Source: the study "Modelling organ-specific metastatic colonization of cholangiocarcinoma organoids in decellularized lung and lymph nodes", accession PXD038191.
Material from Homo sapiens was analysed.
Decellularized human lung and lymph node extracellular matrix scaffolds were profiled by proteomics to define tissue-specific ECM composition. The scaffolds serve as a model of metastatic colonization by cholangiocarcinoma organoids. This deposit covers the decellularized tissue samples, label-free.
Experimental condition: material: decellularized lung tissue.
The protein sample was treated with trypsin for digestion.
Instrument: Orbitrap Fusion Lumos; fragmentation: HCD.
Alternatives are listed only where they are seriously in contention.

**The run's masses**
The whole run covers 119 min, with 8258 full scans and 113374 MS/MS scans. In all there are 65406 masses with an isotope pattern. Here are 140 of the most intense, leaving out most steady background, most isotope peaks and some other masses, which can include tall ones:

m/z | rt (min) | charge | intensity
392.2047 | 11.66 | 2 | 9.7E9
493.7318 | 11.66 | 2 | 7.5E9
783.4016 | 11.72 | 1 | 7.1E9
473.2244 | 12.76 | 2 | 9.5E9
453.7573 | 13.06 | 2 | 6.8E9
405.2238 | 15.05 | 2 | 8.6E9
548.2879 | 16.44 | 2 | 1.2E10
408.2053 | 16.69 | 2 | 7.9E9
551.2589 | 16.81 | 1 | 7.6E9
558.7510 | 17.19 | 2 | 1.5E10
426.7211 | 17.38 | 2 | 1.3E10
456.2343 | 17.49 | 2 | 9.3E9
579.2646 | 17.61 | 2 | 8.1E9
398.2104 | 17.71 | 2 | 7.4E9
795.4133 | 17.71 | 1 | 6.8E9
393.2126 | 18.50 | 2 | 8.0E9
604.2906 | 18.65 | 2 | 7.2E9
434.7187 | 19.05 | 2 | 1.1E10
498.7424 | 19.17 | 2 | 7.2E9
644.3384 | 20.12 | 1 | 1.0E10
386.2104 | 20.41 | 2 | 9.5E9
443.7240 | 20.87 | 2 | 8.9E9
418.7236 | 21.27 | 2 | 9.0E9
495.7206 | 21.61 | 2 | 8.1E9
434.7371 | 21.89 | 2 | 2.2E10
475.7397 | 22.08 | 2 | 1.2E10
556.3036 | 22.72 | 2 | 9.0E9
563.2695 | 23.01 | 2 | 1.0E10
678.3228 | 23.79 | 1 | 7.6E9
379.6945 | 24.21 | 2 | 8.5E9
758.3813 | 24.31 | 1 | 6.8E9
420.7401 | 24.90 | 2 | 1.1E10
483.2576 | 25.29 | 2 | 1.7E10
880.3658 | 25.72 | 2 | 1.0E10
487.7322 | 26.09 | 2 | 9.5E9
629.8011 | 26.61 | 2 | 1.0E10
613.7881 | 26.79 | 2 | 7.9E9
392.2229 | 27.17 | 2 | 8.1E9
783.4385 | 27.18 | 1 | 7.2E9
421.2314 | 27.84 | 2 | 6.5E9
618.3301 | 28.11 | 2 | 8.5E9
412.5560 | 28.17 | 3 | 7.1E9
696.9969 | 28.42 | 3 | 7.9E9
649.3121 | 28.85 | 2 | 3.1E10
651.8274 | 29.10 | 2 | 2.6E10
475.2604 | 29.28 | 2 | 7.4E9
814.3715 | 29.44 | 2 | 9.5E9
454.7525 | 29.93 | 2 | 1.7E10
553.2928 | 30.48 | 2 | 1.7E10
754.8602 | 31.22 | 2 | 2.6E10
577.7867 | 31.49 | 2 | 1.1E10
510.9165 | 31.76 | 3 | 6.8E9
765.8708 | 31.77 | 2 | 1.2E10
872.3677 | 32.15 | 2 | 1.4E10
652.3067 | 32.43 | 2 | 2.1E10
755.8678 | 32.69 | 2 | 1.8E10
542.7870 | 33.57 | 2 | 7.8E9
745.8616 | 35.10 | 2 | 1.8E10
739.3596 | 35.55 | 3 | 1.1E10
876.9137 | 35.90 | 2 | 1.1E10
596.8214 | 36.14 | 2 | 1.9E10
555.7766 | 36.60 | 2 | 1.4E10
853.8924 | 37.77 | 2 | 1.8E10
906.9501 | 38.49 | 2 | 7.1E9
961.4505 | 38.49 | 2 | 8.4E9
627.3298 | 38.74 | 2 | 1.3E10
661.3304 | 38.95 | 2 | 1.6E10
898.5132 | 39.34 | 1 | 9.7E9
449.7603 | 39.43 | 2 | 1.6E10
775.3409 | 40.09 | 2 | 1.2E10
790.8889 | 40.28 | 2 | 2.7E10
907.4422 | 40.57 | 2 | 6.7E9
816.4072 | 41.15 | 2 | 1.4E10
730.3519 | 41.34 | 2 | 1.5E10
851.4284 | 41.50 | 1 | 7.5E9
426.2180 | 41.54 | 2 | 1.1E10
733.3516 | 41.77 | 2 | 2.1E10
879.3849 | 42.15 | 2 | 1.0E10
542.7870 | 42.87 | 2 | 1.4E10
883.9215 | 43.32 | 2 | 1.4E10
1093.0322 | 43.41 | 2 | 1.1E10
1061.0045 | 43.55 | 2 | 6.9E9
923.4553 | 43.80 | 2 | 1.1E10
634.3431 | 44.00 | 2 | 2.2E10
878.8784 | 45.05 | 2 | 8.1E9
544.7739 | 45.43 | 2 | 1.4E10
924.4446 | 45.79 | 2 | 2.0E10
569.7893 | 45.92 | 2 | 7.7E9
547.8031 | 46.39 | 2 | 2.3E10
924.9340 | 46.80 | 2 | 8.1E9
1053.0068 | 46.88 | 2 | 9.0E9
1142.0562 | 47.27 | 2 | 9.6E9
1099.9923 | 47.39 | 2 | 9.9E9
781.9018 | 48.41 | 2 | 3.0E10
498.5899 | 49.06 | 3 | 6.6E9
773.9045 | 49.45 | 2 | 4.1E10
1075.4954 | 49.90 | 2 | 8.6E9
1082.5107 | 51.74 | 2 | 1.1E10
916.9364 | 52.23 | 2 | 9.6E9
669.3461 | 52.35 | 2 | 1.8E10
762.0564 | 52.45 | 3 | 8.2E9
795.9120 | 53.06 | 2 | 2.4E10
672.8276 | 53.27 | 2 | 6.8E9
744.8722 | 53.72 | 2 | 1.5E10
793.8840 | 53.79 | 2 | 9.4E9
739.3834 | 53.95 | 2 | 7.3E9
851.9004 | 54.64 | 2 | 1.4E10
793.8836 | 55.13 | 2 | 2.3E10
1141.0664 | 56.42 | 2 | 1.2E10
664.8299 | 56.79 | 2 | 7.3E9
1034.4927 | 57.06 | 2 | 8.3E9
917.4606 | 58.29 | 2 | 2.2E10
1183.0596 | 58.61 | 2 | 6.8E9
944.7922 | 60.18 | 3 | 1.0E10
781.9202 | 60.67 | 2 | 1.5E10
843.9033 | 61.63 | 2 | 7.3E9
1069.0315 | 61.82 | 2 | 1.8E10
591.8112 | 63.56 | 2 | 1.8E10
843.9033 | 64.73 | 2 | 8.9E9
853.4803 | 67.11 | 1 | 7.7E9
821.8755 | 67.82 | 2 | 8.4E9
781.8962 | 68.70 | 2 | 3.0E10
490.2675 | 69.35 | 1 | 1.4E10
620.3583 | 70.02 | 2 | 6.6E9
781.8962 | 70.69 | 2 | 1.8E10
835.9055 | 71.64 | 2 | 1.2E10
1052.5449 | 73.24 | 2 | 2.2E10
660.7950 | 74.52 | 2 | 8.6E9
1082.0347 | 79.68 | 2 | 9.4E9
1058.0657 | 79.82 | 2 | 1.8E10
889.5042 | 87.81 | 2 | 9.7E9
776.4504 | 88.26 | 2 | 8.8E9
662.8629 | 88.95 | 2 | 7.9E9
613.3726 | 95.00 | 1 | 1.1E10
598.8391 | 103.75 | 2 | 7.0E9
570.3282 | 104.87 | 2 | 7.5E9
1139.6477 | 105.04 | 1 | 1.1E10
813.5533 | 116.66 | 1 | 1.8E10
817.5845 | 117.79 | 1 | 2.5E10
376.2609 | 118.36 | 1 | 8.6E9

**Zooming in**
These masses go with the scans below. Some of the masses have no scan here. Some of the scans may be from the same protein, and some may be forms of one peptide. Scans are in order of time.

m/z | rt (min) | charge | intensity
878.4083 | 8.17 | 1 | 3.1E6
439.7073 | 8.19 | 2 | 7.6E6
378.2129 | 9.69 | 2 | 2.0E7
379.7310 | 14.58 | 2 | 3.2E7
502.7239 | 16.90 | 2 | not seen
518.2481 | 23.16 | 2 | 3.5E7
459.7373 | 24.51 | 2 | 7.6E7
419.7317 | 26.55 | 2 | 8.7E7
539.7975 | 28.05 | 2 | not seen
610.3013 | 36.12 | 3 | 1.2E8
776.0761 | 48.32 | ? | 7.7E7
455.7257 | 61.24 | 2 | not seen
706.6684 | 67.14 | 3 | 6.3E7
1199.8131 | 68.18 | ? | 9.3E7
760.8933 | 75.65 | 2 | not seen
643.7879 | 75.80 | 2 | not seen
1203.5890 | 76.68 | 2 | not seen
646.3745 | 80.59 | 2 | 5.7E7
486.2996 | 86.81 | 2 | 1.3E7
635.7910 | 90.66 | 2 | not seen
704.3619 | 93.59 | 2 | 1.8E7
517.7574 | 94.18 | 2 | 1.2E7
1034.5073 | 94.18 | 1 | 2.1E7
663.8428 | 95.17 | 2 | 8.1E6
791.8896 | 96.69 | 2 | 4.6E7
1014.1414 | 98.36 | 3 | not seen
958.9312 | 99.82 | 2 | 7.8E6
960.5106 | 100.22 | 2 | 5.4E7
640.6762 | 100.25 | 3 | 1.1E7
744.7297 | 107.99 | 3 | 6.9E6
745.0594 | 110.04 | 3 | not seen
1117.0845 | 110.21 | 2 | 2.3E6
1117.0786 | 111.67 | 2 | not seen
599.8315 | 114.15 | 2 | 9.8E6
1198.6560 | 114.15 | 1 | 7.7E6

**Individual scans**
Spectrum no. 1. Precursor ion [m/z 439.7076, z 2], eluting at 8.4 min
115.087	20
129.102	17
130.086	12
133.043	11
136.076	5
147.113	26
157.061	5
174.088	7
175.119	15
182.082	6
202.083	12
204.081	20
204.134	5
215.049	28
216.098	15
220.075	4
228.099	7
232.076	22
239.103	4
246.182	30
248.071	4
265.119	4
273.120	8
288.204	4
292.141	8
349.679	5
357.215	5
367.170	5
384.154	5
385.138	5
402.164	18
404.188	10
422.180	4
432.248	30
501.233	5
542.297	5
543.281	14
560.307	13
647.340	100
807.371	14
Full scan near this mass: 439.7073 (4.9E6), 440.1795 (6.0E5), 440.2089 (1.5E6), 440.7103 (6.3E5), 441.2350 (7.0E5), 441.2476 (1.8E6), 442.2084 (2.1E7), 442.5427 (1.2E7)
Interpretation: AC(cam)SQGEVK, 99%
From: Protein Wnt-2 (WNT2, P09544)
Peak identities:
115.087	20	none
129.102	17	y1-H2O
130.086	12	y1-NH3
133.043	11	immonium C(cam)
136.076	5	none
147.113	26	y1
157.061	5	none
174.088	7	none
175.119	15	none
182.082	6	none
202.083	12	none
204.081	20	a2
204.134	5	none
215.049	28	none
216.098	15	int. SQ
220.075	4	int. C(cam)S-CO
228.099	7	none
232.076	22	b2
239.103	4	none
246.182	30	y2
248.071	4	int. C(cam)S
265.119	4	none
273.120	8	int. SQG
288.204	4	none
292.141	8	none
349.679	5	none
357.215	5	y3-H2O
367.170	5	none
384.154	5	none
385.138	5	none
402.164	18	int. SQGE
404.188	10	y7^2+
422.180	4	none
432.248	30	y4
501.233	5	none
542.297	5	y5-H2O
543.281	14	y5-NH3
560.307	13	y5
647.340	100	y6
807.371	14	y7

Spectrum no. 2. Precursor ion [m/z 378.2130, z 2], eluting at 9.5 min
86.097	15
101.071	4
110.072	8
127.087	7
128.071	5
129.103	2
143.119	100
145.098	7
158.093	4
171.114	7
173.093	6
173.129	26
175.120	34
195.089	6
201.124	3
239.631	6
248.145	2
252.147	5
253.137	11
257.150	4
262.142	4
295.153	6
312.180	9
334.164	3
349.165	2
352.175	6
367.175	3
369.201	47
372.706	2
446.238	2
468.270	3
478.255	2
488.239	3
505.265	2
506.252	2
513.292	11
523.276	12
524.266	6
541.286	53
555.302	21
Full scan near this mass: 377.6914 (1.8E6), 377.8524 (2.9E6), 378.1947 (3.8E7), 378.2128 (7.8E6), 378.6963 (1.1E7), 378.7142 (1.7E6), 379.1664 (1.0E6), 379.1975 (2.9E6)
Interpretation: TVSGVHR, 90%
From: Latent-transforming growth factor beta-binding protein 1 (LTBP1, Q14766)
Peak identities:
86.097	15	none
101.071	4	none
110.072	8	immonium H
127.087	7	none
128.071	5	none
129.103	2	none
143.119	100	none
145.098	7	none
158.093	4	y1-NH3
171.114	7	none
173.093	6	none
173.129	26	a2
175.120	34	y1
195.089	6	none
201.124	3	b2
239.631	6	none
248.145	2	none
252.147	5	none
253.137	11	none
257.150	4	none
262.142	4	none
295.153	6	y2-NH3
312.180	9	y2
334.164	3	none
349.165	2	none
352.175	6	none
367.175	3	none
369.201	47	none
372.706	2	none
446.238	2	none
468.270	3	y4
478.255	2	none
488.239	3	none
505.265	2	none
506.252	2	none
513.292	11	none
523.276	12	none
524.266	6	none
541.286	53	none
555.302	21	y5

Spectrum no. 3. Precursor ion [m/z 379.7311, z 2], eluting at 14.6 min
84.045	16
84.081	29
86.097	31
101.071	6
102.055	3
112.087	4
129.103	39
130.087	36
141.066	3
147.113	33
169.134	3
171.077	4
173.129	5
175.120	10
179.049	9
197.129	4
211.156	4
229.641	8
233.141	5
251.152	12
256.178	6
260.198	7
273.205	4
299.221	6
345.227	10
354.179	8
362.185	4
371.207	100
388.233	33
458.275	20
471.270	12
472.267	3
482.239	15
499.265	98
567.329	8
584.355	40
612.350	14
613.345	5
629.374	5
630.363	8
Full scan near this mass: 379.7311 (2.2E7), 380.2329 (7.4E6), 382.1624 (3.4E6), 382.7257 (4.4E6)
Interpretation: KKNSGPK, 35%; alternatively RTSLGPK, 20%
Peak identities (top candidate):
84.045	16	none
84.081	29	immonium K-NH3
86.097	31	none
101.071	6	none
102.055	3	none
112.087	4	none
129.103	39	y1-H2O
130.087	36	y1-NH3
141.066	3	none
147.113	33	y1
169.134	3	none
171.077	4	none
173.129	5	none
175.120	10	none
179.049	9	none
197.129	4	none
211.156	4	none
229.641	8	b4^2+
233.141	5	none
251.152	12	none
256.178	6	none
260.198	7	none
273.205	4	none
299.221	6	none
345.227	10	none
354.179	8	none
362.185	4	none
371.207	100	none
388.233	33	none
458.275	20	b4
471.270	12	none
472.267	3	none
482.239	15	none
499.265	98	none
567.329	8	none
584.355	40	a6
612.350	14	b6
613.345	5	none
629.374	5	none
630.363	8	y6

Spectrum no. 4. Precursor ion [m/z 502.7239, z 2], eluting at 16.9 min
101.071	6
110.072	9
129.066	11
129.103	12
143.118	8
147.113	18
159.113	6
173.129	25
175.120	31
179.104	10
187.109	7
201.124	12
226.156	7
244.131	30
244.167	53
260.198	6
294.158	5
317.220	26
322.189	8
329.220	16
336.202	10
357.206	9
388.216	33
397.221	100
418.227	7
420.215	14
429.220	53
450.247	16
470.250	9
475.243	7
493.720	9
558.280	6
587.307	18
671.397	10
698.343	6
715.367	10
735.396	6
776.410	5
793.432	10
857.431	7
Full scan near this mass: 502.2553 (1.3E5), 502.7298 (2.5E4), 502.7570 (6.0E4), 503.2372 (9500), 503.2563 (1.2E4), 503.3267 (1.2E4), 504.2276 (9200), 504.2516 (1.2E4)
Interpretation: EC(cam)QHQFR, 98%
From: Protein Wnt-2 (WNT2, P09544) (or a close relative)
Peak identities:
101.071	6	immonium Q
110.072	9	immonium H
129.066	11	none
129.103	12	none
143.118	8	none
147.113	18	none
159.113	6	none
173.129	25	none
175.120	31	y1
179.104	10	none
187.109	7	none
201.124	12	none
226.156	7	none
244.131	30	none
244.167	53	none
260.198	6	none
294.158	5	y4^2+
317.220	26	none
322.189	8	y2
329.220	16	none
336.202	10	none
357.206	9	none
388.216	33	none
397.221	100	none
418.227	7	none
420.215	14	none
429.220	53	none
450.247	16	y3
470.250	9	none
475.243	7	none
493.720	9	precursor-H2O^2+
558.280	6	none
587.307	18	y4
671.397	10	none
698.343	6	y5-NH3
715.367	10	y5
735.396	6	none
776.410	5	none
793.432	10	none
857.431	7	none

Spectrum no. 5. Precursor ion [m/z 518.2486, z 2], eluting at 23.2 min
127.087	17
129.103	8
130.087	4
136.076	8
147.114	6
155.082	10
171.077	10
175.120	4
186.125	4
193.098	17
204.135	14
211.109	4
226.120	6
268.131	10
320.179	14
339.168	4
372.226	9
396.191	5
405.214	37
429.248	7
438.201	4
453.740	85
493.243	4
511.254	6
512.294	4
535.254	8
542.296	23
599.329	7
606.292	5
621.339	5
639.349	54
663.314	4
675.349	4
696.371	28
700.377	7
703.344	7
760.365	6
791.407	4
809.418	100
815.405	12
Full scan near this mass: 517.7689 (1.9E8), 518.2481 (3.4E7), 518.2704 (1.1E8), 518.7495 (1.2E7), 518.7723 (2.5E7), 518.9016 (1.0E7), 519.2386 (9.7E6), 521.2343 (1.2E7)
Interpretation: GYDTSHVTR, 90%
From: Protein Wnt-2 (WNT2, P09544)
Peak identities:
127.087	17	none
129.103	8	none
130.087	4	none
136.076	8	immonium Y
147.114	6	none
155.082	10	none
171.077	10	none
175.120	4	y1
186.125	4	none
193.098	17	a2
204.135	14	none
211.109	4	none
226.120	6	none
268.131	10	none
320.179	14	none
339.168	4	none
372.226	9	none
396.191	5	none
405.214	37	none
429.248	7	none
438.201	4	none
453.740	85	none
493.243	4	none
511.254	6	none
512.294	4	y4
535.254	8	none
542.296	23	none
599.329	7	y5
606.292	5	none
621.339	5	none
639.349	54	none
663.314	4	none
675.349	4	none
696.371	28	none
700.377	7	y6
703.344	7	none
760.365	6	none
791.407	4	none
809.418	100	none
815.405	12	y7

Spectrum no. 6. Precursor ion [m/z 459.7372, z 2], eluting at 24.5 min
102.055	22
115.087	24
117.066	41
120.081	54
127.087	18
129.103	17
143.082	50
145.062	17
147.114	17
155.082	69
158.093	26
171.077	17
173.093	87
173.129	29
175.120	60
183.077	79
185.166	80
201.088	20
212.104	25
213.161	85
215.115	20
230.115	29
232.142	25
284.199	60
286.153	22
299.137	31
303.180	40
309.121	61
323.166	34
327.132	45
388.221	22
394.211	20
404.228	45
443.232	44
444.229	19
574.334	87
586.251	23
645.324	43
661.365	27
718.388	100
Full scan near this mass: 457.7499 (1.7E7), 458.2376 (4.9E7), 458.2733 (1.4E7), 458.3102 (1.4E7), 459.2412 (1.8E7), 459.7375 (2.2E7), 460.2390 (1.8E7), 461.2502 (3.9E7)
Interpretation: EAGSLGTAGR, 99%
From: Protein Wnt-2 (WNT2, P09544)
Peak identities:
102.055	22	a1
115.087	24	none
117.066	41	int. GS-CO
120.081	54	none
127.087	18	none
129.103	17	none
143.082	50	none
145.062	17	int. GS
147.114	17	none
155.082	69	none
158.093	26	y1-NH3
171.077	17	none
173.093	87	a2
173.129	29	none
175.120	60	y1
183.077	79	b2-H2O
185.166	80	none
201.088	20	b2
212.104	25	none
213.161	85	none
215.115	20	y2-NH3
230.115	29	a3
232.142	25	y2
284.199	60	none
286.153	22	y3-NH3
299.137	31	none
303.180	40	y3
309.121	61	none
323.166	34	none
327.132	45	b4-H2O
388.221	22	none
394.211	20	none
404.228	45	y4
443.232	44	none
444.229	19	none
574.334	87	y6
586.251	23	none
645.324	43	none
661.365	27	y7
718.388	100	y8

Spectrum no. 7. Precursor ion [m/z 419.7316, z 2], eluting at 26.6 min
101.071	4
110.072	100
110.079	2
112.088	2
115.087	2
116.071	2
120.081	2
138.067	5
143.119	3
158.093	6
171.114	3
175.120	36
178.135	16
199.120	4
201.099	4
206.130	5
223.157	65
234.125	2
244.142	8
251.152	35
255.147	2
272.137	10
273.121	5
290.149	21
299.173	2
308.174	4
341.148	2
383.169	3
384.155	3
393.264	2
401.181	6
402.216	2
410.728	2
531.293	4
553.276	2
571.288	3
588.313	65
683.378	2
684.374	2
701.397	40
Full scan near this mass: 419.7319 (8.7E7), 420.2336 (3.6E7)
Interpretation: HLGLQN(deam)R, 99%
From: Mesoderm-specific transcript homolog protein (MEST, Q5EB52)
Peak identities:
101.071	4	immonium Q
110.072	100	immonium H
110.079	2	none
112.088	2	immonium R-NH3
115.087	2	none
116.071	2	none
120.081	2	none
138.067	5	none
143.119	3	int. LG-CO
158.093	6	y1-NH3
171.114	3	int. LG
175.120	36	y1
178.135	16	none
199.120	4	none
201.099	4	none
206.130	5	none
223.157	65	a2
234.125	2	none
244.142	8	none
251.152	35	b2
255.147	2	none
272.137	10	y2-H2O
273.121	5	y2-NH3
290.149	21	y2
299.173	2	int. GLQ
308.174	4	b3
341.148	2	none
383.169	3	none
384.155	3	none
393.264	2	none
401.181	6	y3-NH3
402.216	2	none
410.728	2	precursor-H2O^2+
531.293	4	y4
553.276	2	none
571.288	3	y5-NH3
588.313	65	y5
683.378	2	none
684.374	2	y6-NH3
701.397	40	y6

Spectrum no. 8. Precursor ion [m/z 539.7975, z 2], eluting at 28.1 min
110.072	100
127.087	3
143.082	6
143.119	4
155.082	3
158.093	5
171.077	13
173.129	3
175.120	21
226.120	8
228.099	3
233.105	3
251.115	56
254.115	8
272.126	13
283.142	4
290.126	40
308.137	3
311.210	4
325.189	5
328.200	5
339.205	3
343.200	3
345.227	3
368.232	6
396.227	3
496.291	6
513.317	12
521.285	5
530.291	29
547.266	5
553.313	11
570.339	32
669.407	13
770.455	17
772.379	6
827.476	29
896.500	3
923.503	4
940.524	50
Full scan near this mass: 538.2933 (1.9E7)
Interpretation: GPGAGPAGPQLR selected as M+1, 85%
From: Isoform 4 of Calcium/calmodulin-dependent protein kinase type 1B (PNCK, Q6P2M8-5)
Peak identities:
110.072	100	none
127.087	3	a2
143.082	6	none
143.119	4	none
155.082	3	b2
158.093	5	y1-NH3
171.077	13	none
173.129	3	none
175.120	21	y1
226.120	8	int. PGA
228.099	3	none
233.105	3	none
251.115	56	none
254.115	8	none
272.126	13	none
283.142	4	b4
290.126	40	none
308.137	3	none
311.210	4	none
325.189	5	none
328.200	5	none
339.205	3	int. PQL
343.200	3	none
345.227	3	none
368.232	6	none
396.227	3	int. GPQL
496.291	6	y4-NH3
513.317	12	y4
521.285	5	none
530.291	29	precursor-H2O^2+
547.266	5	b8-H2O
553.313	11	y5-NH3
570.339	32	y5
669.407	13	none
770.455	17	none
772.379	6	b10-H2O
827.476	29	none
896.500	3	none
923.503	4	y10
940.524	50	none

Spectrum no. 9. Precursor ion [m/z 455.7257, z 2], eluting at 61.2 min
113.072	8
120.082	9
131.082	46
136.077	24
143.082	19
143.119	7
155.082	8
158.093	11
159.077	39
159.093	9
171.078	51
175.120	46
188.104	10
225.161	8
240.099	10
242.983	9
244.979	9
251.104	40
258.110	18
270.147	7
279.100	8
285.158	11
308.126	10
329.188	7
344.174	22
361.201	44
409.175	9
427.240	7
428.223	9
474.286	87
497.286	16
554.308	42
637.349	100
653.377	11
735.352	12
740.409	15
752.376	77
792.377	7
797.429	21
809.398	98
Interpretation: TGDYLWR, 99%
From: Protein Wnt-2 (WNT2, P09544)
Peak identities:
113.072	8	none
120.082	9	none
131.082	46	a2
136.077	24	immonium Y
143.082	19	none
143.119	7	none
155.082	8	none
158.093	11	y1-NH3
159.077	39	b2
159.093	9	immonium W
171.078	51	none
175.120	46	y1
188.104	10	none
225.161	8	none
240.099	10	none
242.983	9	none
244.979	9	none
251.104	40	int. DY-CO
258.110	18	none
270.147	7	none
279.100	8	int. DY
285.158	11	none
308.126	10	none
329.188	7	none
344.174	22	y2-NH3
361.201	44	y2
409.175	9	none
427.240	7	none
428.223	9	none
474.286	87	y3
497.286	16	none
554.308	42	none
637.349	100	y4
653.377	11	none
735.352	12	y5-NH3
740.409	15	none
752.376	77	y5
792.377	7	y6-NH3
797.429	21	none
809.398	98	y6

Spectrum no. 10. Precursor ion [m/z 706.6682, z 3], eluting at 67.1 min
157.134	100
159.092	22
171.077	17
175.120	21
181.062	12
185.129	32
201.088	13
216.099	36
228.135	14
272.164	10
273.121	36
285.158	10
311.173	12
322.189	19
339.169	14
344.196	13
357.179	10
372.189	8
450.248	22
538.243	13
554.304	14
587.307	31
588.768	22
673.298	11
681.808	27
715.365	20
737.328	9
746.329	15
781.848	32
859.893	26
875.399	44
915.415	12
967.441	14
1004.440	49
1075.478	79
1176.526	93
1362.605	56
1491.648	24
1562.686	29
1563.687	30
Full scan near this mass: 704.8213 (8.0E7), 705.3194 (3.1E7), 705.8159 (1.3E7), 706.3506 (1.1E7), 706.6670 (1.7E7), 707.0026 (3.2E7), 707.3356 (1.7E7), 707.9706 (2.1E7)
Compared with scan 4, the neutral mass is about 1113.55 Da heavier. Recurring here: that scan's y1, y2, y3, y4 and y5.
Interpretation: AISQGVAEWTAEC(cam)QHQFR, 99%
From: Protein Wnt-2 (WNT2, P09544)
Peak identities:
157.134	100	a2
159.092	22	immonium W
171.077	17	none
175.120	21	y1
181.062	12	none
185.129	32	b2
201.088	13	int. AE
216.099	36	int. SQ
228.135	14	int. GVA
272.164	10	b3
273.121	36	int. SQG
285.158	10	int. QGV
311.173	12	none
322.189	19	y2
339.169	14	none
344.196	13	none
357.179	10	int. GVAE
372.189	8	int. SQGV
450.248	22	y3
538.243	13	y8^2+
554.304	14	none
587.307	31	y4
588.768	22	y9^2+
673.298	11	y10-NH3^2+
681.808	27	y10^2+
715.365	20	y5
737.328	9	y11-H2O^2+
746.329	15	y11^2+
781.848	32	y12^2+
859.893	26	y14^2+
875.399	44	y6
915.415	12	y15-NH3^2+
967.441	14	y16^2+
1004.440	49	y7
1075.478	79	y8
1176.526	93	y9
1362.605	56	y10
1491.648	24	y11
1562.686	29	y12
1563.687	30	y12 iso1

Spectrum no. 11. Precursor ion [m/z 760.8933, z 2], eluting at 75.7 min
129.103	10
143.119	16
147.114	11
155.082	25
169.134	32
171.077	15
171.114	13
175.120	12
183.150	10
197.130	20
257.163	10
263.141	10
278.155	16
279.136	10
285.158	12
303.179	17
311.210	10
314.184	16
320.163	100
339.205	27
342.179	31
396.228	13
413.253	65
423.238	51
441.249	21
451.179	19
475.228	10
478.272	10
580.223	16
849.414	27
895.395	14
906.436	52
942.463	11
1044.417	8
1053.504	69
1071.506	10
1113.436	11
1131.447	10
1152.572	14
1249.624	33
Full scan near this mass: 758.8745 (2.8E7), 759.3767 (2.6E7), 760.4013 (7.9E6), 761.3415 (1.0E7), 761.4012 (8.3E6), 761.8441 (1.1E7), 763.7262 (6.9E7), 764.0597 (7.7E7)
Interpretation: GLTPVFGPYTRPSE, 90%
From: Mesoderm-specific transcript homolog protein (MEST, Q5EB52)
Peak identities:
129.103	10	none
143.119	16	a2
147.114	11	none
155.082	25	none
169.134	32	none
171.077	15	none
171.114	13	b2
175.120	12	none
183.150	10	none
197.130	20	none
257.163	10	none
263.141	10	none
278.155	16	none
279.136	10	none
285.158	12	none
303.179	17	none
311.210	10	none
314.184	16	none
320.163	100	none
339.205	27	none
342.179	31	none
396.228	13	none
413.253	65	none
423.238	51	none
441.249	21	none
451.179	19	none
475.228	10	none
478.272	10	none
580.223	16	none
849.414	27	y7
895.395	14	none
906.436	52	y8
942.463	11	none
1044.417	8	none
1053.504	69	y9
1071.506	10	none
1113.436	11	none
1131.447	10	none
1152.572	14	y10
1249.624	33	y11

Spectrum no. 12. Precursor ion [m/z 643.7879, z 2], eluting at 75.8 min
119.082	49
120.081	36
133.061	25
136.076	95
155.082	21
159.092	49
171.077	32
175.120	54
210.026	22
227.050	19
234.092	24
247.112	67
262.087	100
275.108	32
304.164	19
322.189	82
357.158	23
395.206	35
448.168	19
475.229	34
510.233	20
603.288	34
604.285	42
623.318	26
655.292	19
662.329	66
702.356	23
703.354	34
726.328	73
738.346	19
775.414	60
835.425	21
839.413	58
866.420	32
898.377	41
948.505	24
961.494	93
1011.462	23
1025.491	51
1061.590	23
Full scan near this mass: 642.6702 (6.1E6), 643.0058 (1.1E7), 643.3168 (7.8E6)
Interpretation: TC(cam)WLAM(ox)ADFR, 99%
From: Protein Wnt-2 (WNT2, P09544)
Peak identities:
119.082	49	none
120.081	36	immonium F
133.061	25	none
136.076	95	none
155.082	21	none
159.092	49	immonium W
171.077	32	none
175.120	54	y1
210.026	22	none
227.050	19	none
234.092	24	a2
247.112	67	none
262.087	100	b2
275.108	32	none
304.164	19	none
322.189	82	y2
357.158	23	none
395.206	35	none
448.168	19	b3
475.229	34	none
510.233	20	none
603.288	34	none
604.285	42	none
623.318	26	none
655.292	19	y5
662.329	66	y6-CH4SO
702.356	23	none
703.354	34	none
726.328	73	y6
738.346	19	none
775.414	60	y7-CH4SO
835.425	21	none
839.413	58	y7
866.420	32	none
898.377	41	none
948.505	24	none
961.494	93	y8-CH4SO
1011.462	23	none
1025.491	51	y8
1061.590	23	none

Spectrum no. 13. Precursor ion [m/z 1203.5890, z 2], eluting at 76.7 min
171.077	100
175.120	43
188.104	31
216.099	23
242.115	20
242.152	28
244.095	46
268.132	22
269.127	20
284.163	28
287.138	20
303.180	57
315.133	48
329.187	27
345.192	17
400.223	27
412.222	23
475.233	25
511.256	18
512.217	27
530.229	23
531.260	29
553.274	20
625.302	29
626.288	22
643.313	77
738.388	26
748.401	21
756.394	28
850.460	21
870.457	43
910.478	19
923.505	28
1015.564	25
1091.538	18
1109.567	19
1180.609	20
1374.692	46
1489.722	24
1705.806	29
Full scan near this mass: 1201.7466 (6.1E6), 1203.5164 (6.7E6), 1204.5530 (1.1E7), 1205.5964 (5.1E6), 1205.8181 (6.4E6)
Interpretation: GNTTTLISEN(deam)GHAADTLTATNFR, 85%
From: Latent-transforming growth factor beta-binding protein 1 (LTBP1, Q14766)
Peak identities:
171.077	100	none
175.120	43	y1
188.104	31	none
216.099	23	none
242.115	20	none
242.152	28	none
244.095	46	none
268.132	22	none
269.127	20	none
284.163	28	none
287.138	20	none
303.180	57	none
315.133	48	none
329.187	27	none
345.192	17	none
400.223	27	none
412.222	23	none
475.233	25	none
511.256	18	none
512.217	27	none
530.229	23	none
531.260	29	none
553.274	20	none
625.302	29	none
626.288	22	none
643.313	77	none
738.388	26	none
748.401	21	none
756.394	28	none
850.460	21	none
870.457	43	none
910.478	19	none
923.505	28	y8
1015.564	25	none
1091.538	18	none
1109.567	19	y10
1180.609	20	y11
1374.692	46	y13
1489.722	24	y14
1705.806	29	y16

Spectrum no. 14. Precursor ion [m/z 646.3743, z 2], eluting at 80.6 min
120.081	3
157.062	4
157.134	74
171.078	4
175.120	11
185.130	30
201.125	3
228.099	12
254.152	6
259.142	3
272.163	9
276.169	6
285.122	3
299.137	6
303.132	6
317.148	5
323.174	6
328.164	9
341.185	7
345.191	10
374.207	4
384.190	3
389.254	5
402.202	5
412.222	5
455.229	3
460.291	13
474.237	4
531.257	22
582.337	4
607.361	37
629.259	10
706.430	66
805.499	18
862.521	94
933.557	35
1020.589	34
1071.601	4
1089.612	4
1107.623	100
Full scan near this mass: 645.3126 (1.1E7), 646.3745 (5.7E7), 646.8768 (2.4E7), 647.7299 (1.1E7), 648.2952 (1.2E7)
Interpretation: AISSAGVVFAITR, 99%
From: Protein Wnt-2 (WNT2, P09544)
Peak identities:
120.081	3	immonium F
157.062	4	none
157.134	74	a2
171.078	4	none
175.120	11	y1
185.130	30	b2
201.125	3	int. IS
228.099	12	none
254.152	6	b3-H2O
259.142	3	y2-NH3
272.163	9	b3
276.169	6	y2
285.122	3	none
299.137	6	none
303.132	6	int. SSAG
317.148	5	none
323.174	6	none
328.164	9	none
341.185	7	b4-H2O
345.191	10	none
374.207	4	none
384.190	3	none
389.254	5	y3
402.202	5	none
412.222	5	b5-H2O
455.229	3	none
460.291	13	y4
474.237	4	none
531.257	22	none
582.337	4	none
607.361	37	y5
629.259	10	none
706.430	66	y6
805.499	18	y7
862.521	94	y8
933.557	35	y9
1020.589	34	y10
1071.601	4	none
1089.612	4	y11-H2O
1107.623	100	y11

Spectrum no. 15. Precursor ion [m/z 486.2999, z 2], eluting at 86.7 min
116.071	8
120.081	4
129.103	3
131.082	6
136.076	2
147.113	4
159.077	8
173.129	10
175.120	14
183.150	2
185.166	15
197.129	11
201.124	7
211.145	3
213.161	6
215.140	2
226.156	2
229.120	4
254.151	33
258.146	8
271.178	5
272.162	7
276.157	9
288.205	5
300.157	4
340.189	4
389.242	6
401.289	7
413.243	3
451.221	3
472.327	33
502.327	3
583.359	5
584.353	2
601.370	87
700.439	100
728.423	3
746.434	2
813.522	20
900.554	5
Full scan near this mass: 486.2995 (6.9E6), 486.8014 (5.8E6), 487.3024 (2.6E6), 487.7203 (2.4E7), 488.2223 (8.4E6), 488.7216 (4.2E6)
Interpretation: ASIVEALLR, 99%
From: Mesoderm-specific transcript homolog protein (MEST, Q5EB52)
Peak identities:
116.071	8	none
120.081	4	none
129.103	3	none
131.082	6	a2
136.076	2	none
147.113	4	none
159.077	8	b2
173.129	10	int. SI-CO
175.120	14	y1
183.150	2	none
185.166	15	int. IV-CO
197.129	11	none
201.124	7	int. SI
211.145	3	none
213.161	6	int. IV
215.140	2	none
226.156	2	none
229.120	4	int. VE
254.151	33	b3-H2O
258.146	8	none
271.178	5	y2-NH3
272.162	7	b3
276.157	9	none
288.205	5	y2
300.157	4	int. VEA
340.189	4	none
389.242	6	none
401.289	7	y3
413.243	3	int. IVEA
451.221	3	none
472.327	33	y4
502.327	3	none
583.359	5	y5-H2O
584.353	2	none
601.370	87	y5
700.439	100	y6
728.423	3	none
746.434	2	none
813.522	20	y7
900.554	5	y8

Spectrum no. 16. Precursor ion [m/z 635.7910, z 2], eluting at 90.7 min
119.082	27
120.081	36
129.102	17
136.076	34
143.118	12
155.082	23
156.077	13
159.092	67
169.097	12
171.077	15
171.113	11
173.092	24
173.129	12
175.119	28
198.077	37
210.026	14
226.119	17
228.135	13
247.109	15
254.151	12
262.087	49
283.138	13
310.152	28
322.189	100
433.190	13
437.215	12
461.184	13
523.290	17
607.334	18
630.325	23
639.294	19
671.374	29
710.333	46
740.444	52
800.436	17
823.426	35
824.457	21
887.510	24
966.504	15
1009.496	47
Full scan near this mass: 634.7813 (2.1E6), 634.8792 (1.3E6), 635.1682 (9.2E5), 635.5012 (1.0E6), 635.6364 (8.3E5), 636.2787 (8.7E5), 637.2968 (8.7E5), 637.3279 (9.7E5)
Compared with scan 12, the neutral mass is about 15.99 Da lighter. Recurring here: that scan's b2, y1 and y2. Shifted by that mass: that scan's y5 to 639.294, y6 to 710.333, y8 to 1009.496.
Interpretation: TC(cam)WLAMADFR, 99%
From: Protein Wnt-2 (WNT2, P09544)
Peak identities:
119.082	27	none
120.081	36	immonium F
129.102	17	none
136.076	34	none
143.118	12	none
155.082	23	none
156.077	13	none
159.092	67	immonium W
169.097	12	none
171.077	15	none
171.113	11	none
173.092	24	none
173.129	12	none
175.119	28	y1
198.077	37	none
210.026	14	none
226.119	17	none
228.135	13	none
247.109	15	none
254.151	12	none
262.087	49	b2
283.138	13	none
310.152	28	none
322.189	100	y2
433.190	13	none
437.215	12	y3
461.184	13	none
523.290	17	none
607.334	18	none
630.325	23	none
639.294	19	y5
671.374	29	none
710.333	46	y6
740.444	52	none
800.436	17	none
823.426	35	none
824.457	21	none
887.510	24	none
966.504	15	none
1009.496	47	y8

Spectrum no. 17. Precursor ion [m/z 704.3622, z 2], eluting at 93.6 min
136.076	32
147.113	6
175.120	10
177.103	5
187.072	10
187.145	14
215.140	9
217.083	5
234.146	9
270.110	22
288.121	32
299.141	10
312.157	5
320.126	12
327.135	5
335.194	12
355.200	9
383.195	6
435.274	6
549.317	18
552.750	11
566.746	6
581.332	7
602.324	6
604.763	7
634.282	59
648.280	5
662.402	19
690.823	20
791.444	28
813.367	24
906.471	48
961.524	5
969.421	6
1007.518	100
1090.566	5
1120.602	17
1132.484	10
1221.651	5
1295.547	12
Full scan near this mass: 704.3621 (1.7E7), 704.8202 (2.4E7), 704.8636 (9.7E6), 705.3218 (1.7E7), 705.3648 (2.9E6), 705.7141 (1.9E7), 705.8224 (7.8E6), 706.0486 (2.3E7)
Interpretation: ADTLTDEINFLR, 99%
From: Keratin, type II cytoskeletal 6A (KRT6A, P02538) (or a close relative), a common contaminant
Peak identities:
136.076	32	none
147.113	6	none
175.120	10	y1
177.103	5	none
187.072	10	b2
187.145	14	int. TL-CO
215.140	9	int. TL
217.083	5	int. DT
234.146	9	none
270.110	22	b3-H2O
288.121	32	b3
299.141	10	none
312.157	5	none
320.126	12	none
327.135	5	none
335.194	12	none
355.200	9	none
383.195	6	b4-H2O
435.274	6	y3
549.317	18	y4
552.750	11	none
566.746	6	none
581.332	7	none
602.324	6	y10-H2O^2+
604.763	7	none
634.282	59	none
648.280	5	none
662.402	19	y5
690.823	20	none
791.444	28	y6
813.367	24	none
906.471	48	y7
961.524	5	none
969.421	6	none
1007.518	100	y8
1090.566	5	none
1120.602	17	y9
1132.484	10	none
1221.651	5	y10
1295.547	12	none

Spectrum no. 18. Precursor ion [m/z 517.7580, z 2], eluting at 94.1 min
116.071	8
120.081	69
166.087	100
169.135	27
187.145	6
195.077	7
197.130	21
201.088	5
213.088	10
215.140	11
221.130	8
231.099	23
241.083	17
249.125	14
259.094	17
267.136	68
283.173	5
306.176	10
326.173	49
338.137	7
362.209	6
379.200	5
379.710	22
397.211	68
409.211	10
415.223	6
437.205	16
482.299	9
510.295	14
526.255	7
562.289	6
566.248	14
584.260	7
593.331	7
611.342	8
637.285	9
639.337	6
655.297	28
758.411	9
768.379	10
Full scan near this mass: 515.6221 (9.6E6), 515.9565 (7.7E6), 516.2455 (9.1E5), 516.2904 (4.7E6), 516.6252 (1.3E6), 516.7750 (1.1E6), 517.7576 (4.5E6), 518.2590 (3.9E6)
Interpretation: EEPVEALTF, 99%
From: Latent-transforming growth factor beta-binding protein 1 (LTBP1, Q14766)
Peak identities:
116.071	8	none
120.081	69	immonium F
166.087	100	y1
169.135	27	int. PV-CO
187.145	6	int. LT-CO
195.077	7	none
197.130	21	int. PV
201.088	5	int. EA
213.088	10	none
215.140	11	int. LT
221.130	8	none
231.099	23	a2
241.083	17	b2-H2O
249.125	14	y2-H2O
259.094	17	b2
267.136	68	y2
283.173	5	none
306.176	10	none
326.173	49	int. EPV
338.137	7	b3-H2O
362.209	6	y3-H2O
379.200	5	none
379.710	22	none
397.211	68	int. PVEA
409.211	10	none
415.223	6	int. EALT
437.205	16	b4-H2O
482.299	9	none
510.295	14	int. PVEAL
526.255	7	none
562.289	6	y5-H2O
566.248	14	b5-H2O
584.260	7	b5
593.331	7	none
611.342	8	int. PVEALT
637.285	9	b6-H2O
639.337	6	none
655.297	28	b6
758.411	9	y7-H2O
768.379	10	b7

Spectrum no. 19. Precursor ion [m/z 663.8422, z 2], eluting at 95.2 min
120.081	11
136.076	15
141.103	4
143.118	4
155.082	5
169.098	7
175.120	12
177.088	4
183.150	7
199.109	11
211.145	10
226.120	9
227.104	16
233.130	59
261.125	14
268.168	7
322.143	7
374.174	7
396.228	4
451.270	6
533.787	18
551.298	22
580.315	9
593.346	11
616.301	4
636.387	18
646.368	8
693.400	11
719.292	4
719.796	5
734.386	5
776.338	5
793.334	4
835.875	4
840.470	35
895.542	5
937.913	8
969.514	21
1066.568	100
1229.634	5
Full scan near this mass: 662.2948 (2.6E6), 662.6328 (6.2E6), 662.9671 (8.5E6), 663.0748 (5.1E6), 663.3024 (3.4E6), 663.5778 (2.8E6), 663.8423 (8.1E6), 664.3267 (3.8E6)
Interpretation: PYPEFLELYR, 99%
From: Mesoderm-specific transcript homolog protein (MEST, Q5EB52)
Peak identities:
120.081	11	immonium F
136.076	15	immonium Y
141.103	4	none
143.118	4	none
155.082	5	none
169.098	7	none
175.120	12	y1
177.088	4	none
183.150	7	none
199.109	11	int. PE-CO
211.145	10	none
226.120	9	none
227.104	16	int. PE
233.130	59	a2
261.125	14	b2
268.168	7	none
322.143	7	none
374.174	7	int. PEF
396.228	4	none
451.270	6	y3
533.787	18	y8^2+
551.298	22	none
580.315	9	y4
593.346	11	none
616.301	4	int. PEFLE
636.387	18	none
646.368	8	none
693.400	11	y5
719.292	4	none
719.796	5	none
734.386	5	none
776.338	5	none
793.334	4	none
835.875	4	none
840.470	35	y6
895.542	5	none
937.913	8	none
969.514	21	y7
1066.568	100	y8
1229.634	5	y9

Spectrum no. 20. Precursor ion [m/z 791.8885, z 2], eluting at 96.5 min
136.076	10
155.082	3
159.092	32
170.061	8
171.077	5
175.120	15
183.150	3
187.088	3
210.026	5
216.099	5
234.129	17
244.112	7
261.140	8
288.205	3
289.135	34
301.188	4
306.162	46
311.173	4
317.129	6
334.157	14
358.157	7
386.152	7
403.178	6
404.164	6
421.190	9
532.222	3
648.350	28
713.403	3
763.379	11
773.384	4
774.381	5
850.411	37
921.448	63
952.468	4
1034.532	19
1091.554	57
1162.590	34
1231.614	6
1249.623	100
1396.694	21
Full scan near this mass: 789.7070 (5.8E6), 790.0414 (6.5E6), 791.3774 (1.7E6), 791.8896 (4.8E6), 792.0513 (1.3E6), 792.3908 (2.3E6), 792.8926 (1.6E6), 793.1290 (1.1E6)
Interpretation: WFSAGLASN(deam)SSWLR, 99%
From: Prostaglandin-H2 D-isomerase (PTGDS, P41222)
Peak identities:
136.076	10	none
155.082	3	none
159.092	32	immonium W
170.061	8	none
171.077	5	none
175.120	15	y1
183.150	3	none
187.088	3	none
210.026	5	none
216.099	5	int. SAG
234.129	17	none
244.112	7	none
261.140	8	none
288.205	3	y2
289.135	34	none
301.188	4	none
306.162	46	a2
311.173	4	none
317.129	6	none
334.157	14	b2
358.157	7	none
386.152	7	none
403.178	6	b3-H2O
404.164	6	none
421.190	9	b3
532.222	3	none
648.350	28	y5
713.403	3	none
763.379	11	y6
773.384	4	none
774.381	5	none
850.411	37	y7
921.448	63	y8
952.468	4	none
1034.532	19	y9
1091.554	57	y10
1162.590	34	y11
1231.614	6	y12-H2O
1249.623	100	y12
1396.694	21	y13

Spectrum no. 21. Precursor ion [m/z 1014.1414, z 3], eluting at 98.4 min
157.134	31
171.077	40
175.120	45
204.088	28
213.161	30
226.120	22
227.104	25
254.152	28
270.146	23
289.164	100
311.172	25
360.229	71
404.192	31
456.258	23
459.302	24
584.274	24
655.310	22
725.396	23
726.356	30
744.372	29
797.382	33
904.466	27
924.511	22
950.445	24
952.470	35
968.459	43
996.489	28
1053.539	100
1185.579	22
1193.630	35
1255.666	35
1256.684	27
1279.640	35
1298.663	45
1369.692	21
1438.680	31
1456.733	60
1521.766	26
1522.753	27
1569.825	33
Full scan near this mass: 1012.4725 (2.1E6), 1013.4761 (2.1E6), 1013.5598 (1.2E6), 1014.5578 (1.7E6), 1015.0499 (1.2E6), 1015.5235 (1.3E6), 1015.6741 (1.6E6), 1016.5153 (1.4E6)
Interpretation: no confident match

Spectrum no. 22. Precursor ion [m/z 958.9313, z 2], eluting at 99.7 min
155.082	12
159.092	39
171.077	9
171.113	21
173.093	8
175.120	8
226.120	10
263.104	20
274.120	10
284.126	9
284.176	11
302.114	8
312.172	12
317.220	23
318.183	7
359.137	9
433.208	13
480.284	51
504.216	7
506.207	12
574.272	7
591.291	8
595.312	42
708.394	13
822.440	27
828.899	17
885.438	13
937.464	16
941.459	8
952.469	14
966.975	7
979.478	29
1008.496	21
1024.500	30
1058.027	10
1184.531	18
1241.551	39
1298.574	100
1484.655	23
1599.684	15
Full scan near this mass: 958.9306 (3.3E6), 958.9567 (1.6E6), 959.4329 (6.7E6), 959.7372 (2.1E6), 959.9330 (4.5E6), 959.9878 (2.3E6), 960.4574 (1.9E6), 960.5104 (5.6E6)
Interpretation: GIFDWGGC(cam)SDNIDYGIK, 99%
From: Protein Wnt-2 (WNT2, P09544)
Peak identities:
155.082	12	none
159.092	39	immonium W
171.077	9	none
171.113	21	b2
173.093	8	none
175.120	8	none
226.120	10	none
263.104	20	int. FD
274.120	10	int. DW-CO
284.126	9	none
284.176	11	none
302.114	8	int. DW
312.172	12	none
317.220	23	y3
318.183	7	b3
359.137	9	int. DWG
433.208	13	b4
480.284	51	y4
504.216	7	none
506.207	12	int. FDWG
574.272	7	none
591.291	8	none
595.312	42	y5
708.394	13	y6
822.440	27	y7
828.899	17	none
885.438	13	none
937.464	16	y8
941.459	8	none
952.469	14	none
966.975	7	none
979.478	29	none
1008.496	21	none
1024.500	30	y9
1058.027	10	none
1184.531	18	y10
1241.551	39	y11
1298.574	100	y12
1484.655	23	y13
1599.684	15	y14

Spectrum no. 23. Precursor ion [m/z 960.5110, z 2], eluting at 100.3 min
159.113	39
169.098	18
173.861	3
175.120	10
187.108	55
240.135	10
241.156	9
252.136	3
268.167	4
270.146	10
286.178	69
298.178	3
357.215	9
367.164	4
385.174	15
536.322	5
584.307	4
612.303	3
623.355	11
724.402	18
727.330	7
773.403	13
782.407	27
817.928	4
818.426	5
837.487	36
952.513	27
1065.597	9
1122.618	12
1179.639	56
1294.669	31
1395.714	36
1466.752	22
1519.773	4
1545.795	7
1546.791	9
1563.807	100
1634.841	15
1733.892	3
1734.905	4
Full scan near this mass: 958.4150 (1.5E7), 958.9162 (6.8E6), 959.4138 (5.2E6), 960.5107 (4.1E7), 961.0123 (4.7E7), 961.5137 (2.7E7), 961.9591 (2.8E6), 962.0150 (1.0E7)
Interpretation: SVVAPATDGGLN(deam)LTSTFLR, 99%
From: Prostaglandin-H2 D-isomerase (PTGDS, P41222)
Peak identities:
159.113	39	a2
169.098	18	b2-H2O
173.861	3	none
175.120	10	y1
187.108	55	b2
240.135	10	int. APA
241.156	9	none
252.136	3	int. PAT-H2O
268.167	4	b3-H2O
270.146	10	int. PAT
286.178	69	b3
298.178	3	none
357.215	9	b4
367.164	4	none
385.174	15	int. PATD
536.322	5	y4
584.307	4	none
612.303	3	none
623.355	11	y5
724.402	18	y6
727.330	7	none
773.403	13	y15-H2O^2+
782.407	27	y15^2+
817.928	4	y16^2+
818.426	5	y16^2+ iso1
837.487	36	y7
952.513	27	y8
1065.597	9	y9
1122.618	12	y10
1179.639	56	y11
1294.669	31	y12
1395.714	36	y13
1466.752	22	y14
1519.773	4	none
1545.795	7	y15-H2O
1546.791	9	y15-NH3
1563.807	100	y15
1634.841	15	y16
1733.892	3	none
1734.905	4	none

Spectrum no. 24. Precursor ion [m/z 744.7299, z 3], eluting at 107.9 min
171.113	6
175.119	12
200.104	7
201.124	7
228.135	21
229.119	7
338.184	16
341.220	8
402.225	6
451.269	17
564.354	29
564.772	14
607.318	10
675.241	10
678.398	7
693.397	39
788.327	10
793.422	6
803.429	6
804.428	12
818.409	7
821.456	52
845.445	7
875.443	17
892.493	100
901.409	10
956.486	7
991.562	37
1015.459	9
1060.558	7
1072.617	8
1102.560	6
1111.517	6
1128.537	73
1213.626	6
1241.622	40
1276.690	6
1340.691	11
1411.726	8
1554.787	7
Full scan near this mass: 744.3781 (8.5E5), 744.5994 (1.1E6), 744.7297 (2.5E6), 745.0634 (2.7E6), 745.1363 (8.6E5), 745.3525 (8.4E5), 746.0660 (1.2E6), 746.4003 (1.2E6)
Interpretation: INLLSHDYGDIVAQELLYR, 99%
From: Mesoderm-specific transcript homolog protein (MEST, Q5EB52)
Peak identities:
171.113	6	int. VA
175.119	12	y1
200.104	7	int. AQ
201.124	7	int. LS
228.135	21	b2
229.119	7	int. DI
338.184	16	y2
341.220	8	b3
402.225	6	y6-H2O^2+
451.269	17	y3
564.354	29	y4
564.772	14	b10^2+
607.318	10	none
675.241	10	none
678.398	7	b6
693.397	39	y5
788.327	10	none
793.422	6	b7
803.429	6	none
804.428	12	y6-NH3
818.409	7	none
821.456	52	y6
845.445	7	none
875.443	17	none
892.493	100	y7
901.409	10	none
956.486	7	b8
991.562	37	y8
1015.459	9	none
1060.558	7	none
1072.617	8	none
1102.560	6	none
1111.517	6	b10-NH3
1128.537	73	b10
1213.626	6	a11
1241.622	40	b11
1276.690	6	y11
1340.691	11	b12
1411.726	8	b13
1554.787	7	y13

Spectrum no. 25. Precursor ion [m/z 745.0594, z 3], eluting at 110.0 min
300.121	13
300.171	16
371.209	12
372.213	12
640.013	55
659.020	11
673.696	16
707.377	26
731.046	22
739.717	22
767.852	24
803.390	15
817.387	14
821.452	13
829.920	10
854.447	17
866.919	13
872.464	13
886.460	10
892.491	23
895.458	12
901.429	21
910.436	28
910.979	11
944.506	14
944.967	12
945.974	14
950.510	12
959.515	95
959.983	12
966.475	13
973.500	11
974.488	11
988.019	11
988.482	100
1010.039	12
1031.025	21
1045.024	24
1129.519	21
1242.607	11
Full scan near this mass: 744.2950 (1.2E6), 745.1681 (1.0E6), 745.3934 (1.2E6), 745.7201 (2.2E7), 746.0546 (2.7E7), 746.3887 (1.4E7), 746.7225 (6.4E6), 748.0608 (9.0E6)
Against scan 24, this peptide measures about 0.99 Da heavier. Recurring here: that scan's y6 and y7. Moved by the same mass: scan 24's b10 to 1129.519, b11 to 1242.607.
Interpretation: IN(deam)LLSHDYGDIVAQELLYR, 55%
From: Mesoderm-specific transcript homolog protein (MEST, Q5EB52), if the peptide is right
Peak identities:
300.121	13	none
300.171	16	none
371.209	12	none
372.213	12	none
640.013	55	none
659.020	11	none
673.696	16	none
707.377	26	none
731.046	22	none
739.717	22	none
767.852	24	none
803.390	15	none
817.387	14	none
821.452	13	y6
829.920	10	none
854.447	17	none
866.919	13	none
872.464	13	none
886.460	10	none
892.491	23	y7
895.458	12	none
901.429	21	none
910.436	28	none
910.979	11	none
944.506	14	none
944.967	12	none
945.974	14	none
950.510	12	none
959.515	95	none
959.983	12	none
966.475	13	none
973.500	11	none
974.488	11	none
988.019	11	none
988.482	100	none
1010.039	12	none
1031.025	21	none
1045.024	24	none
1129.519	21	b10
1242.607	11	b11

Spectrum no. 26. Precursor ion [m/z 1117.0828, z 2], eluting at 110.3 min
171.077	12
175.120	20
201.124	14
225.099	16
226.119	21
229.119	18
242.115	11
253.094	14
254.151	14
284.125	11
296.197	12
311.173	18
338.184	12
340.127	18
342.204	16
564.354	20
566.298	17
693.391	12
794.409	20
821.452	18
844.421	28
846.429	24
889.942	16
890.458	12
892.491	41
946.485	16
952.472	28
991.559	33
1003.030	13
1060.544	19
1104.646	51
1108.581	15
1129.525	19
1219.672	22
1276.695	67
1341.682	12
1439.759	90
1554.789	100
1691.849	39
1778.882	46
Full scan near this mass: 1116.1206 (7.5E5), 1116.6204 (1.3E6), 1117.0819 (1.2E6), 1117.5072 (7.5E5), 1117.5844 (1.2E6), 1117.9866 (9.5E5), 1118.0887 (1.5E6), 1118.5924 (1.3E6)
Against scan 24, this peptide measures about 0.98 Da heavier. Shared peaks include that scan's y2, y4, y5, y6, y7, y8, y11 and y13. Shifted by that mass: scan 24's b2 to 229.119, b3 to 342.204, b7 to 794.409, b10 to 1129.525, b12 to 1341.682.
Interpretation: IN(deam)LLSHDYGDIVAQELLYR, 99%
From: Mesoderm-specific transcript homolog protein (MEST, Q5EB52)
Peak identities:
171.077	12	none
175.120	20	y1
201.124	14	a2
225.099	16	int. SH
226.119	21	none
229.119	18	b2
242.115	11	none
253.094	14	int. HD
254.151	14	none
284.125	11	none
296.197	12	none
311.173	18	none
338.184	12	y2
340.127	18	int. SHD
342.204	16	b3
564.354	20	y4
566.298	17	none
693.391	12	y5
794.409	20	b7
821.452	18	y6
844.421	28	none
846.429	24	y14^2+
889.942	16	y15^2+
890.458	12	none
892.491	41	y7
946.485	16	y16^2+
952.472	28	none
991.559	33	y8
1003.030	13	y17^2+
1060.544	19	y18^2+
1104.646	51	y9
1108.581	15	precursor-NH3^2+
1129.525	19	b10
1219.672	22	y10
1276.695	67	y11
1341.682	12	b12
1439.759	90	y12
1554.789	100	y13
1691.849	39	y14
1778.882	46	y15

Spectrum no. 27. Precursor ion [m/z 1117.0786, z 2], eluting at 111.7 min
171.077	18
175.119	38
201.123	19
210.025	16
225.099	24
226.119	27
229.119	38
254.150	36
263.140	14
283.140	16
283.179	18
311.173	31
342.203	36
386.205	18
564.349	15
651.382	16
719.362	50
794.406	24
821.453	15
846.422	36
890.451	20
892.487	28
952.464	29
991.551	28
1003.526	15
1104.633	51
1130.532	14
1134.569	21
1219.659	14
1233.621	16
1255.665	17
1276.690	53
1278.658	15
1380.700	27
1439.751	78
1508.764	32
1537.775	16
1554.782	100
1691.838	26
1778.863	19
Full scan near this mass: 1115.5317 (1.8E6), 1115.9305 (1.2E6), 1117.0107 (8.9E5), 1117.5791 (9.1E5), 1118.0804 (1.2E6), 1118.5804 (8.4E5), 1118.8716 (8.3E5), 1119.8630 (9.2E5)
The same precursor as scan 26. Shared peaks include scan 26's y9, y10, y11, y12, y13, y14, y14^2+ and y15.
Interpretation: IN(deam)LLSHDYGDIVAQELLYR, 98%
From: Mesoderm-specific transcript homolog protein (MEST, Q5EB52)
Peak identities:
171.077	18	none
175.119	38	y1
201.123	19	a2
210.025	16	none
225.099	24	int. SH
226.119	27	none
229.119	38	b2
254.150	36	none
263.140	14	none
283.140	16	none
283.179	18	none
311.173	31	none
342.203	36	b3
386.205	18	none
564.349	15	y4
651.382	16	none
719.362	50	none
794.406	24	b7
821.453	15	y6
846.422	36	y14^2+
890.451	20	none
892.487	28	y7
952.464	29	none
991.551	28	y8
1003.526	15	none
1104.633	51	y9
1130.532	14	none
1134.569	21	none
1219.659	14	y10
1233.621	16	none
1255.665	17	none
1276.690	53	y11
1278.658	15	none
1380.700	27	none
1439.751	78	y12
1508.764	32	none
1537.775	16	none
1554.782	100	y13
1691.838	26	y14
1778.863	19	y15

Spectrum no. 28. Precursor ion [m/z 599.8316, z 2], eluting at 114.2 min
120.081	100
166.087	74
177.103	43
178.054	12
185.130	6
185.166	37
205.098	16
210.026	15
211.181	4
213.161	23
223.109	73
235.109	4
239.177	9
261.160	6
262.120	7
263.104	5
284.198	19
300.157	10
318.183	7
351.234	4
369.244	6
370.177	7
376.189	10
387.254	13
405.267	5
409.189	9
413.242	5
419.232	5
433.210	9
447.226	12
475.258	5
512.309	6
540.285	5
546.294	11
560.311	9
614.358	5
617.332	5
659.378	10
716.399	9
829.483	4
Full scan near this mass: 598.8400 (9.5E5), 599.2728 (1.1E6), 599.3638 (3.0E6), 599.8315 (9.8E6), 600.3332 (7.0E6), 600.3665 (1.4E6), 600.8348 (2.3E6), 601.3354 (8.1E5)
Interpretation: VIALDFLGFGF, 99%
From: Mesoderm-specific transcript homolog protein (MEST, Q5EB52)
Peak identities:
120.081	100	immonium F
166.087	74	y1
177.103	43	none
178.054	12	none
185.130	6	int. IA
185.166	37	a2
205.098	16	y2-H2O
210.026	15	none
211.181	4	none
213.161	23	b2
223.109	73	y2
235.109	4	int. DF-CO
239.177	9	none
261.160	6	int. FL
262.120	7	int. GFG
263.104	5	int. DF
284.198	19	b3
300.157	10	int. ALD
318.183	7	int. FLG
351.234	4	none
369.244	6	none
370.177	7	y3
376.189	10	int. LDF
387.254	13	none
405.267	5	none
409.189	9	y4-H2O
413.242	5	int. IALD
419.232	5	none
433.210	9	int. DFLG
447.226	12	int. ALDF
475.258	5	none
512.309	6	b5
540.285	5	y5
546.294	11	none
560.311	9	none
614.358	5	none
617.332	5	none
659.378	10	b6
716.399	9	none
829.483	4	b8

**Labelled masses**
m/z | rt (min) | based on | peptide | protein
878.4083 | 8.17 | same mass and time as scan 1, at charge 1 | AC(cam)SQGEVK | WNT2
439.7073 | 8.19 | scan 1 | AC(cam)SQGEVK | WNT2
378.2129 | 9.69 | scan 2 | TVSGVHR | LTBP1
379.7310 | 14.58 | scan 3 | KKNSGPK (only a guess) | -
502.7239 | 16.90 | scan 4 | EC(cam)QHQFR | WNT2 (or a close relative)
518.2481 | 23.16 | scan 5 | GYDTSHVTR | WNT2
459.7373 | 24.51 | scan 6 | EAGSLGTAGR | WNT2
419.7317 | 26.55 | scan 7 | HLGLQN(deam)R | MEST
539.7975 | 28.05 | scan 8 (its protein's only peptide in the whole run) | GPGAGPAGPQLR selected as M+1 | PNCK (rests on one peptide)
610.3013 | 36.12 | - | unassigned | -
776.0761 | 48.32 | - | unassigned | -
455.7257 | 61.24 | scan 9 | TGDYLWR | WNT2
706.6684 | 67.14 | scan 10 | AISQGVAEWTAEC(cam)QHQFR | WNT2
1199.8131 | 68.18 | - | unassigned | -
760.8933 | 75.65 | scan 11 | GLTPVFGPYTRPSE | MEST
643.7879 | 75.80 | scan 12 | TC(cam)WLAM(ox)ADFR | WNT2
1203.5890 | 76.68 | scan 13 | GNTTTLISEN(deam)GHAADTLTATNFR | LTBP1
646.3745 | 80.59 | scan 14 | AISSAGVVFAITR | WNT2
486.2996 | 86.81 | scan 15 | ASIVEALLR | MEST
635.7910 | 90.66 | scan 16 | TC(cam)WLAMADFR | WNT2
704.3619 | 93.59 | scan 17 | ADTLTDEINFLR | KRT6A (or a close relative), a contaminant
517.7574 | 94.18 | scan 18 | EEPVEALTF | LTBP1
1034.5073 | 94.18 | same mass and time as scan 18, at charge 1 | EEPVEALTF | LTBP1
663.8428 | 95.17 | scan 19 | PYPEFLELYR | MEST
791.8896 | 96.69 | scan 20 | WFSAGLASN(deam)SSWLR | PTGDS
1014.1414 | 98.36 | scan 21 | unassigned | -
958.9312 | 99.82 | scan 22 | GIFDWGGC(cam)SDNIDYGIK | WNT2
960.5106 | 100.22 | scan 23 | SVVAPATDGGLN(deam)LTSTFLR | PTGDS
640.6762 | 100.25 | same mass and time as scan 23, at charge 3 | SVVAPATDGGLN(deam)LTSTFLR | PTGDS
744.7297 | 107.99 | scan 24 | INLLSHDYGDIVAQELLYR | MEST
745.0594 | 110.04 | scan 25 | IN(deam)LLSHDYGDIVAQELLYR (uncertain) | MEST, if the peptide is right
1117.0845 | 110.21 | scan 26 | IN(deam)LLSHDYGDIVAQELLYR | MEST
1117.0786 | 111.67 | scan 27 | IN(deam)LLSHDYGDIVAQELLYR | MEST
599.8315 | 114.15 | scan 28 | VIALDFLGFGF | MEST
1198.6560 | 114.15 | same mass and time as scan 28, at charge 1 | VIALDFLGFGF | MEST

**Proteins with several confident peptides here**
- Scans 1, 4, 5, 6, 9, 10, 12, 14, 16 and 22: 9 peptides of Protein Wnt-2 (WNT2, P09544). These scans cover residues 64-81, 113-133, 150-166, 219-228, 230-236, 283-292 and 312-320 of its 360 residues. 1 of the peptides could also come from a close relative.
- Scans 2, 13 and 18: 3 peptides of Latent-transforming growth factor beta-binding protein 1 (LTBP1, Q14766). These scans cover residues 377-399, 736-742 and 778-786 of its 1721 residues.
- Scans 7, 11, 15, 19, 24, 26, 27 and 28: 6 peptides of Mesoderm-specific transcript homolog protein (MEST, Q5EB52). These scans cover residues 99-109, 124-139, 141-159, 216-229 and 288-297 of its 335 residues. Scan 25 may belong here too.
- Scans 20 and 23: 2 peptides of Prostaglandin-H2 D-isomerase (PTGDS, P41222). These scans cover residues 43-56 and 67-85 of its 190 residues.